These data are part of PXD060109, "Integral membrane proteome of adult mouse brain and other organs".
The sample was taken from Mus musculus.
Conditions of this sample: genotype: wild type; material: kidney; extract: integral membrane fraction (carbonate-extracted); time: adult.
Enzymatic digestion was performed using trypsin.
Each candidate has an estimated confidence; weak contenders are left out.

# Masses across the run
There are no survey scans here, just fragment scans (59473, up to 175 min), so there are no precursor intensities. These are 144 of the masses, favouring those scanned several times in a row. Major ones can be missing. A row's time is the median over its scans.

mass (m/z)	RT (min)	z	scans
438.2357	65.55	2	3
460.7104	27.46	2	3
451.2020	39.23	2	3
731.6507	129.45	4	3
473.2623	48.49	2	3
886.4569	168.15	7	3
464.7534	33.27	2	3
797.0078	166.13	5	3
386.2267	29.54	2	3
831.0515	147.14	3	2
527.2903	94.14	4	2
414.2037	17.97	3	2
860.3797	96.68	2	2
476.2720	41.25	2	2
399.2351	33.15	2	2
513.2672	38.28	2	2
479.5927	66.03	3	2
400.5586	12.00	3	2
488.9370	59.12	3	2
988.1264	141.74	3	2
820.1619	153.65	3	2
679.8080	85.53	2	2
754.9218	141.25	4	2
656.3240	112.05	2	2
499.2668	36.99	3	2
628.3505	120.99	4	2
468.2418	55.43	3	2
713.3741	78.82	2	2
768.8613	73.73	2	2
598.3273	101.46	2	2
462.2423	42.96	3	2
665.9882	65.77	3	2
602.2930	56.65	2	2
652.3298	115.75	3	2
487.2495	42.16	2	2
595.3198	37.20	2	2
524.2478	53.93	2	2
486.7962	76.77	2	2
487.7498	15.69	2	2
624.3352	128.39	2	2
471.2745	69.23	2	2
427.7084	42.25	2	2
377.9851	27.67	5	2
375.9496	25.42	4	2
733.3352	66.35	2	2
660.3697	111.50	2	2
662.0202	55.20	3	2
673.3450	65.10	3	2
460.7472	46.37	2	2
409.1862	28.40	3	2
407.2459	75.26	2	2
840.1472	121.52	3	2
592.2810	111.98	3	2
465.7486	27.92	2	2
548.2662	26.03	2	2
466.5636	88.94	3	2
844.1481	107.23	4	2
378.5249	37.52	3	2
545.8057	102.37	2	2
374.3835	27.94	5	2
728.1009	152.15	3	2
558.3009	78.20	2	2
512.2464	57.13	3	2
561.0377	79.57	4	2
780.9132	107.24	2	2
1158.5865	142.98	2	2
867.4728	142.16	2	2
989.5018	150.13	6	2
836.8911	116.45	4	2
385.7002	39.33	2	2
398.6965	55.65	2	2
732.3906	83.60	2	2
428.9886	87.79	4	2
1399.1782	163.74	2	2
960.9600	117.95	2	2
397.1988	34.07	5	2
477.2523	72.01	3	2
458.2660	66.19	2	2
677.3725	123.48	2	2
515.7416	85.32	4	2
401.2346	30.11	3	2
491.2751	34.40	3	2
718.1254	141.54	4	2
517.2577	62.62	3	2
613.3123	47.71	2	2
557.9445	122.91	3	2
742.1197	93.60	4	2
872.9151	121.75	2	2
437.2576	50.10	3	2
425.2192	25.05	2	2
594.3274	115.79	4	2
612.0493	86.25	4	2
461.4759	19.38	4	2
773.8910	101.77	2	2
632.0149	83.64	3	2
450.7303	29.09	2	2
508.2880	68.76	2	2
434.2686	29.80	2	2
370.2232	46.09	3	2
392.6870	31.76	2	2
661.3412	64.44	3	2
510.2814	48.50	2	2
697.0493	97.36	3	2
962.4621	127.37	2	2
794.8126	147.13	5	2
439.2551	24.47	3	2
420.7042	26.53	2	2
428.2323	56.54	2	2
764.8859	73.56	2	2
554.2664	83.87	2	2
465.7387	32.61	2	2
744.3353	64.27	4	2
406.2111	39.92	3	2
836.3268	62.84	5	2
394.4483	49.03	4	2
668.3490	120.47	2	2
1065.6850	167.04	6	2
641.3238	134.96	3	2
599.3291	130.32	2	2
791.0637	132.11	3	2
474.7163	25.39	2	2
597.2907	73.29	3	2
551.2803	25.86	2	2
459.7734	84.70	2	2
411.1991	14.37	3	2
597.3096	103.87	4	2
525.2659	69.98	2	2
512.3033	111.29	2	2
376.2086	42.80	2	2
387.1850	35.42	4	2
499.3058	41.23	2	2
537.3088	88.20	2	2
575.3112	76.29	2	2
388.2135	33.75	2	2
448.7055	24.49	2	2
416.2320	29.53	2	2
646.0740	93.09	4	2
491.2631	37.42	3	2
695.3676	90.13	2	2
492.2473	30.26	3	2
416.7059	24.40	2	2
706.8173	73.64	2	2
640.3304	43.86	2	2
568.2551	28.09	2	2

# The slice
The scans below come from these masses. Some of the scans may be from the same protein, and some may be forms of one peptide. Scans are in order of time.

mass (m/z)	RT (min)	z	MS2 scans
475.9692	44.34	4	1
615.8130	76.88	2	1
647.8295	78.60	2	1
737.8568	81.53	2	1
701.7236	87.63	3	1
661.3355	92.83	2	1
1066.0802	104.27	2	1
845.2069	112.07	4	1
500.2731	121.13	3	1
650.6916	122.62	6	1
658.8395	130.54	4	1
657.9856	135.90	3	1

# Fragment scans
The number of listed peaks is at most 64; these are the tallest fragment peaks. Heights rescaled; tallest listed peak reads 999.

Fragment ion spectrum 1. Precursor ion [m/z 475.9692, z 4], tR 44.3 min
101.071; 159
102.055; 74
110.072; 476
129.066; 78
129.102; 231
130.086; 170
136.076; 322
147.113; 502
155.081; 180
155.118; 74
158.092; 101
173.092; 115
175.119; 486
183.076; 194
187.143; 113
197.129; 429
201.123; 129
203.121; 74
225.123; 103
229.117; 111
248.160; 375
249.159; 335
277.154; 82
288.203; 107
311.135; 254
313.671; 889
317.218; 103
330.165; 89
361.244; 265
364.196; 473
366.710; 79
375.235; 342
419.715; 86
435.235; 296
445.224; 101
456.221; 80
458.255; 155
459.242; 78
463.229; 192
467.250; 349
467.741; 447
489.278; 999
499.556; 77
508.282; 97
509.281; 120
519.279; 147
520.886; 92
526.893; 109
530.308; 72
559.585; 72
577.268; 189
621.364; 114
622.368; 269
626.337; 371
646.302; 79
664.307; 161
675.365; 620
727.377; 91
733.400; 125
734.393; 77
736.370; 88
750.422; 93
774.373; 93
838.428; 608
Ions assigned:
m/z 175.119: y(1)
m/z 530.308: y(4)
m/z 774.373: y(6)
m/z 456.221: y(7) 2+
m/z 559.585: y(13) 3+
m/z 225.123: b(2)
m/z 158.092: y(1)-NH3
m/z 197.129: a(2)
m/z 101.071: immonium Q
m/z 102.055: immonium E
m/z 110.072: immonium H
Shortlist: {"(-17.03)-QLVMNHM(+15.99)HHEDQQVR": "45%", "(-17.03)-QLVM(+15.99)NHMHHEDQQVR": "45%"}
Localization is not certain.
Source protein: V-type proton ATPase subunit H (Atp6v1h, Q8BVE3)

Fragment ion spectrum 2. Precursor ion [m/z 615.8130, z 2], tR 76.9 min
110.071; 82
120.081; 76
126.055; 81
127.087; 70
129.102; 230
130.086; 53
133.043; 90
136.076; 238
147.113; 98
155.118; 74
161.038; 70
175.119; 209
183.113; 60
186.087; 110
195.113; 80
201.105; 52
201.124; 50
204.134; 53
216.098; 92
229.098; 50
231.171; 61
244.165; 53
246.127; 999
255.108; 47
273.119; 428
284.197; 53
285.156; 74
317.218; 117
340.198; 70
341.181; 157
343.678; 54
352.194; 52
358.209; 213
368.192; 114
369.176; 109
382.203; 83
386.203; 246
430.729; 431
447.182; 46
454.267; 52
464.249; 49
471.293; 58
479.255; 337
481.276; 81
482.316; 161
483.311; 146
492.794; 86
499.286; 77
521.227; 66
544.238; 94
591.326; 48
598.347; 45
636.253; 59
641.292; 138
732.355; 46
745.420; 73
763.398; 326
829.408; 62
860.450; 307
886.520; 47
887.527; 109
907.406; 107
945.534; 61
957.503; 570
Ions assigned:
m/z 147.113: y(1)
m/z 204.134: y(2)
m/z 317.218: y(3)
m/z 763.398: y(7)
m/z 382.203: y(7) 2+
m/z 860.450: y(8)
m/z 430.729: y(8) 2+
m/z 957.503: y(9)
m/z 479.255: y(9) 2+
m/z 129.102: y(1)-H2O
m/z 130.086: y(1)-NH3
m/z 133.043: a(1)
m/z 246.127: a(2)
m/z 195.113: internal-PP
m/z 544.238: internal-PPYAD
m/z 641.292: internal-PPPYAD
m/z 136.076: immonium Y
Shortlist: {"C(+57.02)IPPPYADLGK": "99%"}
Source protein: Non-selective voltage-gated ion channel VDAC2 (Vdac2, Q60930)

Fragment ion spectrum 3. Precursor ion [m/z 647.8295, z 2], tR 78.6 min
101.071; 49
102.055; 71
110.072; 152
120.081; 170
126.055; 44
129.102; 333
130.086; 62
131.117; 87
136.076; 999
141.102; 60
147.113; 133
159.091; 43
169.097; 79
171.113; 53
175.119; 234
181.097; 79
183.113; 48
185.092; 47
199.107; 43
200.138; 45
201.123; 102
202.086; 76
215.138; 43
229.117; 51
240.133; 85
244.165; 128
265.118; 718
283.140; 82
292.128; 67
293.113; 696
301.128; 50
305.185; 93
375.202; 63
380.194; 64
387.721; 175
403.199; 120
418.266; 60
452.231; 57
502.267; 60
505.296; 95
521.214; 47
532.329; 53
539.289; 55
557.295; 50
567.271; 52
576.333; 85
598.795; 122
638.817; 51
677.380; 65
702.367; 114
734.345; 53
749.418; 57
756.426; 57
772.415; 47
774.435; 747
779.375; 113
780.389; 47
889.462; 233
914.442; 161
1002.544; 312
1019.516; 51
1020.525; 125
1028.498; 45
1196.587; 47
Ions assigned:
m/z 147.113: y(1)
m/z 305.185: y(3)
m/z 418.266: y(4)
m/z 505.296: y(5)
m/z 576.333: y(6)
m/z 677.380: y(7)
m/z 774.435: y(8)
m/z 387.721: y(8) 2+
m/z 889.462: y(9)
m/z 1002.544: y(10)
m/z 293.113: b(2)
m/z 129.102: y(1)-H2O
m/z 130.086: y(1)-NH3
m/z 200.138: y(2)-H2O
m/z 201.123: y(2)-NH3
m/z 756.426: y(8)-H2O
m/z 557.295: y(11)-H2O 2+
m/z 265.118: a(2)
m/z 638.817: precursor-H2O 2+
m/z 171.113: internal-PT-CO
m/z 181.097: internal-PT-H2O
m/z 199.107: internal-PT
m/z 229.117: internal-LD
m/z 136.076: immonium Y
Shortlist: {"YQ(+0.98)LDPTASISAK": "98%"}
Source protein: Non-selective voltage-gated ion channel VDAC2 (Vdac2, Q60930)

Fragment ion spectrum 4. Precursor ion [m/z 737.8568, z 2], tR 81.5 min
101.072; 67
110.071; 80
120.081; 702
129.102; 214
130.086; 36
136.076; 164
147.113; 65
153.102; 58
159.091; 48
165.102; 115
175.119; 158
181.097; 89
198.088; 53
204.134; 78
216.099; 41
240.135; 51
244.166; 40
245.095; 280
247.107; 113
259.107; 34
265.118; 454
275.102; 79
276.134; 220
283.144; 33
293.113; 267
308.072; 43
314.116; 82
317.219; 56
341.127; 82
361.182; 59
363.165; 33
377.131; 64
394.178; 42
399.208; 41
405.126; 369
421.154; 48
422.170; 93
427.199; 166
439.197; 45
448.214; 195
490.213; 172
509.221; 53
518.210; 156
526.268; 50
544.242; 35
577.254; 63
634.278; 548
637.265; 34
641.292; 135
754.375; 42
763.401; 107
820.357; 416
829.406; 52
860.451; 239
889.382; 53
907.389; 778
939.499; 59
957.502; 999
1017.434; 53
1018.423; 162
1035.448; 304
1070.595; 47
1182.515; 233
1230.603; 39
Against scan 2, the neutral mass is about 244.09 Da heavier. Shared peaks include scan 2's y(1), y(2), y(3), y(7), y(8) and y(9).
Ions assigned:
m/z 147.113: y(1)
m/z 204.134: y(2)
m/z 317.219: y(3)
m/z 763.401: y(7)
m/z 860.451: y(8)
m/z 957.502: y(9)
m/z 1070.595: y(10)
m/z 245.095: b(2)
m/z 405.126: b(3)
m/z 518.210: b(4)
m/z 129.102: y(1)-H2O
m/z 130.086: y(1)-NH3
m/z 939.499: y(9)-H2O
m/z 181.097: b(2)-CH4SO
m/z 341.127: b(3)-CH4SO
m/z 377.131: a(3)
m/z 490.213: a(4)
m/z 421.154: internal-M(+15.99)C(+57.02)I
m/z 526.268: internal-PPPYA
m/z 544.242: internal-PPYAD
m/z 641.292: internal-PPPYAD
m/z 136.076: immonium Y
Shortlist: {"PM(+15.99)C(+57.02)IPPPYADLGK": "65%", "P(+15.99)MC(+57.02)IPPPYADLGK": "30%"}
Localization is not certain.
Source protein: Non-selective voltage-gated ion channel VDAC2 (Vdac2, Q60930)

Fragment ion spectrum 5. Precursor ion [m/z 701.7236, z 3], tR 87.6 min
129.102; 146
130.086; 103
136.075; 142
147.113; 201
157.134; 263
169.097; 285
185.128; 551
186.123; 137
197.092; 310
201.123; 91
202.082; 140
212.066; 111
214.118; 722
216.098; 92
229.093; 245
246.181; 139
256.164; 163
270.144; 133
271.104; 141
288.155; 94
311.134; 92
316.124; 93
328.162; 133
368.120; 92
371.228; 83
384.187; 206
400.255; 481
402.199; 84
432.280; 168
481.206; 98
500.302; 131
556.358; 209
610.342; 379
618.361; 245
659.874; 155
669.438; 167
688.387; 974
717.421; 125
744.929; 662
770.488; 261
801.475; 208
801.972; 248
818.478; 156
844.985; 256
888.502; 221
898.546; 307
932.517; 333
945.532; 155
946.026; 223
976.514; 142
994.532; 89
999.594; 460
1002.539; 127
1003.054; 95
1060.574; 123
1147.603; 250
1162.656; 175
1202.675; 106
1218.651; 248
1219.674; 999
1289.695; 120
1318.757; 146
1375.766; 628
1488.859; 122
Ions assigned:
m/z 147.113: y(1)
m/z 246.181: y(2)
m/z 400.255: y(4)
m/z 556.358: y(5)
m/z 669.438: y(6)
m/z 770.488: y(7)
m/z 898.546: y(8)
m/z 999.594: y(9)
m/z 500.302: y(9) 2+
m/z 1162.656: y(10)
m/z 1219.674: y(11)
m/z 610.342: y(11) 2+
m/z 1318.757: y(12)
m/z 659.874: y(12) 2+
m/z 1375.766: y(13)
m/z 688.387: y(13) 2+
m/z 1488.859: y(14)
m/z 744.929: y(14) 2+
m/z 801.475: y(15) 2+
m/z 844.985: y(16) 2+
m/z 888.502: y(17) 2+
m/z 945.532: y(18) 2+
m/z 1002.539: y(19) 2+
m/z 214.118: b(2)
m/z 328.162: b(3)
m/z 129.102: y(1)-H2O
m/z 130.086: y(1)-NH3
m/z 197.092: b(2)-NH3
m/z 311.134: b(3)-NH3
m/z 186.123: a(2)
m/z 201.123: internal-SL
m/z 202.082: internal-NS
m/z 229.093: internal-NN
m/z 270.144: internal-SSL-H2O
m/z 288.155: internal-SSL
m/z 316.124: internal-NNS
m/z 371.228: internal-SLIG
m/z 402.199: internal-NSSL
m/z 136.075: immonium Y
m/z 801.972: y(15) 2+ 13C
m/z 946.026: y(18) 2+ 13C
Shortlist: {"VNNSSLIGVGYTQTLRPGVK": "99%"}
Source protein: Non-selective voltage-gated ion channel VDAC2 (Vdac2, Q60930)

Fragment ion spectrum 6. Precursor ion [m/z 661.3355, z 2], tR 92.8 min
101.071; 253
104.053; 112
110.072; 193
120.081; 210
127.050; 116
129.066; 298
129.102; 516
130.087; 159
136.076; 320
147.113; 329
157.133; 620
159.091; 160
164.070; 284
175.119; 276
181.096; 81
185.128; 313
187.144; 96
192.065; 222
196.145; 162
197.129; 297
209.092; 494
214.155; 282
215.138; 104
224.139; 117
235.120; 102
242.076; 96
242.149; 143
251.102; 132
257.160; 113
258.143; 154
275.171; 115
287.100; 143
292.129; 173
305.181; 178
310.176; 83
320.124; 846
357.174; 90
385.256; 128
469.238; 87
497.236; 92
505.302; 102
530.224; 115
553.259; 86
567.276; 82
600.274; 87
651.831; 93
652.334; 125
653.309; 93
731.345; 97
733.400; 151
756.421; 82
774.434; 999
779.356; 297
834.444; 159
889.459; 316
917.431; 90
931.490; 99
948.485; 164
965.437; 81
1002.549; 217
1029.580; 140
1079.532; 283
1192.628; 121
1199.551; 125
Relative to scan 3, the neutral mass is about 27.01 Da heavier. Shared peaks include scan 3's y(1), y(3), y(5), y(8), y(9) and y(10). Moved by the same mass: scan 3's b(2) to 320.124.
Ions assigned:
m/z 147.113: y(1)
m/z 305.181: y(3)
m/z 505.302: y(5)
m/z 774.434: y(8)
m/z 889.459: y(9)
m/z 1002.549: y(10)
m/z 192.065: b(1)
m/z 320.124: b(2)
m/z 129.102: y(1)-H2O
m/z 130.087: y(1)-NH3
m/z 756.421: y(8)-H2O
m/z 530.224: b(4)-H2O
m/z 164.070: a(1)
m/z 292.129: a(2)
m/z 652.334: precursor-H2O 2+
m/z 357.174: internal-QLD
m/z 101.071: immonium Q
m/z 136.076: immonium Y
Shortlist: {"(+27.99)-YQLDPTASISAK": "85%", "anything else": "15%"}
Source protein: Non-selective voltage-gated ion channel VDAC2 (Vdac2, Q60930)

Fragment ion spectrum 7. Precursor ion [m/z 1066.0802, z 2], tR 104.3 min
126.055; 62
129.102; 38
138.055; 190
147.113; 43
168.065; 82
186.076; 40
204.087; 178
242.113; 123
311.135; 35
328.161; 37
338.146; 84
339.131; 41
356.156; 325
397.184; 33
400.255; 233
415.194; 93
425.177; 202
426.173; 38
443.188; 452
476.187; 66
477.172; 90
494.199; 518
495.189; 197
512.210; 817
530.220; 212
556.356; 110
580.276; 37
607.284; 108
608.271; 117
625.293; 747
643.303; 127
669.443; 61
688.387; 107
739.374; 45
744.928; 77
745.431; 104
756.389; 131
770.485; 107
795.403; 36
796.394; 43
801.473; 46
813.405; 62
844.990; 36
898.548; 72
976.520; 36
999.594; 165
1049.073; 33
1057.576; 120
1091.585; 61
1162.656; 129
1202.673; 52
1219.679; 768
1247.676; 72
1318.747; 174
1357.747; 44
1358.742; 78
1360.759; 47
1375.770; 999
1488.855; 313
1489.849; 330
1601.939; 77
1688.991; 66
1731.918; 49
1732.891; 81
Ions assigned: nothing assigned
Shortlist: no peptide assigned

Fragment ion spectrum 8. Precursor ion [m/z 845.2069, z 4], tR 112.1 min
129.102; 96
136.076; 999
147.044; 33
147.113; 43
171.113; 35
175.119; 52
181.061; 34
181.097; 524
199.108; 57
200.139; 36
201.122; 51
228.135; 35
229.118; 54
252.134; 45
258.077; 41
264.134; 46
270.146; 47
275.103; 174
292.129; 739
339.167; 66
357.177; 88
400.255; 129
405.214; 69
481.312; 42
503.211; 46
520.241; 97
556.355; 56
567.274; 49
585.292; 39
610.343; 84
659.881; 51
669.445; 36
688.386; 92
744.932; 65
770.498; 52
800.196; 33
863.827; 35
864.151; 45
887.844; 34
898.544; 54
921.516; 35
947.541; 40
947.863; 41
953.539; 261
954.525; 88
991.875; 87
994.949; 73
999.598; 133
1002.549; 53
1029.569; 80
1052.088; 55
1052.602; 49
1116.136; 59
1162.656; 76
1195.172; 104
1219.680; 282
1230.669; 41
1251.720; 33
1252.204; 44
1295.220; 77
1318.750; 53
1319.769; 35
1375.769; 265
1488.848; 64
Against scan 5, this peptide measures about 1274.65 Da heavier. Recurring here: that scan's y(11) 2+, y(12), y(12) 2+, y(13), y(13) 2+, y(14), y(14) 2+ and y(19) 2+.
Ions assigned:
m/z 147.113: y(1)
m/z 400.255: y(4)
m/z 556.355: y(5)
m/z 669.445: y(6)
m/z 770.498: y(7)
m/z 898.544: y(8)
m/z 999.598: y(9)
m/z 1162.656: y(10)
m/z 1219.680: y(11)
m/z 610.343: y(11) 2+
m/z 1318.750: y(12)
m/z 659.881: y(12) 2+
m/z 1375.769: y(13)
m/z 688.386: y(13) 2+
m/z 1488.848: y(14)
m/z 744.932: y(14) 2+
m/z 1002.549: y(19) 2+
m/z 1052.088: y(20) 2+
m/z 1116.136: y(21) 2+
m/z 1195.172: y(23) 2+
m/z 1251.720: y(24) 2+
m/z 1295.220: y(25) 2+
m/z 863.827: y(25) 3+
m/z 953.539: y(28) 3+
m/z 991.875: y(29) 3+
m/z 1029.569: y(30) 3+
m/z 292.129: b(2)
m/z 405.214: b(3)
m/z 520.241: b(4)
m/z 129.102: y(1)-H2O
m/z 275.103: b(2)-NH3
m/z 503.211: b(4)-NH3
m/z 264.134: a(2)
m/z 171.113: internal-IG
m/z 181.097: internal-PT-H2O
m/z 199.108: internal-PT
m/z 200.139: internal-AK
m/z 201.122: internal-SI
m/z 229.118: internal-LD
m/z 252.134: internal-PTA-H2O
m/z 270.146: internal-PTA
m/z 357.177: internal-QLD
m/z 136.076: immonium Y
Shortlist: {"YQLDPTASISAKVNNSSLIGVGYTQTLRPGVK": "99%"}
Source protein: Non-selective voltage-gated ion channel VDAC2 (Vdac2, Q60930)

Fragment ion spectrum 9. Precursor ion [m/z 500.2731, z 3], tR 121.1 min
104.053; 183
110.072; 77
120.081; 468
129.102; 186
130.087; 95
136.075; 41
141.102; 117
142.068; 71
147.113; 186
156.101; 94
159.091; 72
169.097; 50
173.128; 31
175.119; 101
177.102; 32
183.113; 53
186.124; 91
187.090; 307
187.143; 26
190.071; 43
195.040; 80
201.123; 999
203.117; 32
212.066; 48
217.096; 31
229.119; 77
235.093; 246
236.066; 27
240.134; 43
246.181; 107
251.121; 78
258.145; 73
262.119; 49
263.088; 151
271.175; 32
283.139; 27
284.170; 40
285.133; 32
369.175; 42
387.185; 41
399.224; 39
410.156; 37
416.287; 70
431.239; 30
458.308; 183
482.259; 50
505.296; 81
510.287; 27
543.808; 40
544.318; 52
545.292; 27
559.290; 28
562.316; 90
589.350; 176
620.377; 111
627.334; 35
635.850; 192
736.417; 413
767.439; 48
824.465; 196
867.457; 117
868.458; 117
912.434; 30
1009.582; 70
Ions assigned:
m/z 147.113: y(1)
m/z 246.181: y(2)
m/z 416.287: y(4)
m/z 620.377: y(6)
m/z 767.439: y(7)
m/z 824.465: y(8)
m/z 1009.582: y(9)
m/z 505.296: y(9) 2+
m/z 562.316: y(10) 2+
m/z 635.850: y(11) 2+
m/z 229.119: b(2)
m/z 129.102: y(1)-H2O
m/z 130.087: y(1)-NH3
m/z 627.334: y(11)-NH3 2+
m/z 201.123: a(2)
m/z 262.119: internal-FN
m/z 120.081: immonium F
Shortlist: {"DIFNK(+57.02)GFGFGLVK": "90%"}
Source protein: Non-selective voltage-gated ion channel VDAC2 (Vdac2, Q60930)

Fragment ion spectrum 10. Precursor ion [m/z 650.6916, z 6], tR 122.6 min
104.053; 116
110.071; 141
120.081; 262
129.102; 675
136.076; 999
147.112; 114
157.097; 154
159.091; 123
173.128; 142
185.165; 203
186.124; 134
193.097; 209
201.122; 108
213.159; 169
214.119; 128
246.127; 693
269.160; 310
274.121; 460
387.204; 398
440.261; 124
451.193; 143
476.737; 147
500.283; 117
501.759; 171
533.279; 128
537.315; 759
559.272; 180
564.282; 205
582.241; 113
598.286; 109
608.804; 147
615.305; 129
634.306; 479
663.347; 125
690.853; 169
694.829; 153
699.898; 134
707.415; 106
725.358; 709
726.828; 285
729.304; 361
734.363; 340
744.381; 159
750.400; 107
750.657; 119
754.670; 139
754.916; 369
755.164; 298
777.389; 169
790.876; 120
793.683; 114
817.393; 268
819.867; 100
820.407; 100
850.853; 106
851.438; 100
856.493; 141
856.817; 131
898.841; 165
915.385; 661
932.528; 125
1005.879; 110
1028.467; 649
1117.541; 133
Ions assigned:
m/z 147.112: y(1)
m/z 817.393: y(8)
m/z 501.759: y(10) 2+
m/z 1117.541: y(11)
m/z 559.272: y(11) 2+
m/z 608.804: y(12) 2+
m/z 744.381: y(15) 2+
m/z 851.438: y(17) 2+
m/z 898.841: y(26) 3+
m/z 932.528: y(27) 3+
m/z 1005.879: y(29) 3+
m/z 214.119: b(2)
m/z 615.305: b(6)
m/z 129.102: y(1)-H2O
m/z 598.286: b(6)-NH3
m/z 186.124: a(2)
m/z 110.071: immonium H
m/z 120.081: immonium F
m/z 136.076: immonium Y
Shortlist: {"VNNSSLIGVGYTQTLRPGVKLTLSALVDGKSFNAGGHK": "90%"}
Source protein: Non-selective voltage-gated ion channel VDAC2 (Vdac2, Q60930)

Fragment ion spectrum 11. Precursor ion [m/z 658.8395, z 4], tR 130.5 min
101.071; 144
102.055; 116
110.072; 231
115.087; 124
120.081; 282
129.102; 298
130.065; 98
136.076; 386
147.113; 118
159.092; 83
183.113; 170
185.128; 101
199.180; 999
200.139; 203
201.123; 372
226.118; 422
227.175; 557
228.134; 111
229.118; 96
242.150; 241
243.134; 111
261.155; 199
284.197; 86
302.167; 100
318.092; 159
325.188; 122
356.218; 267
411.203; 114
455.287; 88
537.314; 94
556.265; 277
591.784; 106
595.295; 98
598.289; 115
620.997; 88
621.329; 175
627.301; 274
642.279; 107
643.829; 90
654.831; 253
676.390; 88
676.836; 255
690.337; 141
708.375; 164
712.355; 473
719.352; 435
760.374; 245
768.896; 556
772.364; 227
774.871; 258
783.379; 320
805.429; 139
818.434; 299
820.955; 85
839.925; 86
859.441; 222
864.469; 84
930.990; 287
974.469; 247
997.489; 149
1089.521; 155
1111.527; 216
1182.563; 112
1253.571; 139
Ions assigned:
m/z 760.374: y(6)
m/z 859.441: y(7)
m/z 974.469: y(8)
m/z 1111.527: y(9)
m/z 556.265: y(9) 2+
m/z 1182.563: y(10)
m/z 591.784: y(10) 2+
m/z 627.301: y(11) 2+
m/z 676.836: y(12) 2+
m/z 712.355: y(13) 2+
m/z 768.896: y(14) 2+
m/z 818.434: y(15) 2+
m/z 930.990: y(17) 2+
m/z 620.997: y(17) 3+
m/z 1089.521: y(20) 2+
m/z 227.175: b(2)
m/z 356.218: b(3)
m/z 455.287: b(4)
m/z 772.364: b(7)
m/z 997.489: b(9)
m/z 199.180: a(2)
m/z 185.128: internal-LA
m/z 200.139: internal-QV-CO
m/z 201.123: internal-EV-CO
m/z 226.118: internal-PQ
m/z 228.134: internal-QV
m/z 229.118: internal-EV
m/z 242.150: internal-AVA
m/z 243.134: internal-LE
m/z 284.197: internal-VLA
m/z 318.092: internal-SDD
m/z 325.188: internal-PQV
m/z 101.071: immonium Q
m/z 102.055: immonium E
m/z 110.072: immonium H
m/z 136.076: immonium Y
m/z 621.329: y(17) 3+ 13C
Shortlist: {"LLEVSDDPQVLAVAAHDVGEYVRH": "99%"}
Source protein: V-type proton ATPase subunit H (Atp6v1h, Q8BVE3)

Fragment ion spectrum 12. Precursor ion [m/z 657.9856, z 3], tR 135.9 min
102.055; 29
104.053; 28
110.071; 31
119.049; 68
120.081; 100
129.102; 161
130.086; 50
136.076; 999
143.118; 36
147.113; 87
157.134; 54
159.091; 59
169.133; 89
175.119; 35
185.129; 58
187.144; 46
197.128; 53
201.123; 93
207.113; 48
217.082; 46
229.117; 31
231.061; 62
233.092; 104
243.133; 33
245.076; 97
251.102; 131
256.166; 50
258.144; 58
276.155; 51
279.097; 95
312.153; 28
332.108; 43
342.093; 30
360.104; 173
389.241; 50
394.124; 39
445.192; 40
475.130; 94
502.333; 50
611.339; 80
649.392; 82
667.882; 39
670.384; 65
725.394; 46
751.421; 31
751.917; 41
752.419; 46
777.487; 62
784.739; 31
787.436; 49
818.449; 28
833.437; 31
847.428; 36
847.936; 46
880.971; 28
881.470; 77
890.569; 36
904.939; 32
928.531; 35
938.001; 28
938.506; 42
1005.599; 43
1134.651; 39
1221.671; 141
Ions assigned:
m/z 147.113: y(1)
m/z 276.155: y(2)
m/z 389.241: y(3)
m/z 649.392: y(5)
m/z 777.487: y(6)
m/z 890.569: y(7)
m/z 1005.599: y(8)
m/z 1134.651: y(9)
m/z 1221.671: y(10)
m/z 611.339: y(10) 2+
m/z 667.882: y(11) 2+
m/z 725.394: y(12) 2+
m/z 847.428: y(14) 2+
m/z 904.939: y(15) 2+
m/z 279.097: b(2)
m/z 394.124: b(3)
m/z 129.102: y(1)-H2O
m/z 130.086: y(1)-NH3
m/z 258.144: y(2)-H2O
m/z 251.102: a(2)
m/z 201.123: internal-IS
m/z 217.082: internal-SE
m/z 229.117: internal-DI
m/z 231.061: internal-DD
m/z 243.133: internal-LE
m/z 245.076: internal-DE
m/z 332.108: internal-SED
m/z 342.093: internal-DDE-H2O
m/z 360.104: internal-DDE
m/z 445.192: internal-EDIS
m/z 475.130: internal-DDED
m/z 102.055: immonium E
m/z 120.081: immonium F
m/z 136.076: immonium Y
m/z 847.936: y(14) 2+ 13C
Shortlist: {"YDDEDISEDIKFLLEK": "99%"}
Source protein: V-type proton ATPase subunit H (Atp6v1h, Q8BVE3)

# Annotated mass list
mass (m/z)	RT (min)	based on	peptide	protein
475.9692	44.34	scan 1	(-17.03)-QLVMNHM(+15.99)HHEDQQVR (site uncertain)	Atp6v1h
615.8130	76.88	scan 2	C(+57.02)IPPPYADLGK	Vdac2
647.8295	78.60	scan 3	YQ(+0.98)LDPTASISAK	Vdac2
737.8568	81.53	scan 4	PM(+15.99)C(+57.02)IPPPYADLGK (site uncertain)	Vdac2
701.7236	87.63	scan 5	VNNSSLIGVGYTQTLRPGVK	Vdac2
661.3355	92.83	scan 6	(+27.99)-YQLDPTASISAK	Vdac2
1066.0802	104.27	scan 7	unknown	-
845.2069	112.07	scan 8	YQLDPTASISAKVNNSSLIGVGYTQTLRPGVK	Vdac2
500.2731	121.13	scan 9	DIFNK(+57.02)GFGFGLVK	Vdac2
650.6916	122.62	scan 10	VNNSSLIGVGYTQTLRPGVKLTLSALVDGKSFNAGGHK	Vdac2
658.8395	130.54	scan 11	LLEVSDDPQVLAVAAHDVGEYVRH	Atp6v1h
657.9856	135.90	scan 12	YDDEDISEDIKFLLEK	Atp6v1h

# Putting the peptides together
- Scans 1, 11 and 12: 3 peptides of V-type proton ATPase subunit H (Atp6v1h, Q8BVE3). These scans cover residues 326-341, 397-420 and 435-449 of its 483 residues.
- Scans 2, 3, 4, 5, 6, 8, 9 and 10: 7 peptides of Non-selective voltage-gated ion channel VDAC2 (Vdac2, Q60930). These scans cover residues 12-24, 28-40 and 237-286 of its 295 residues.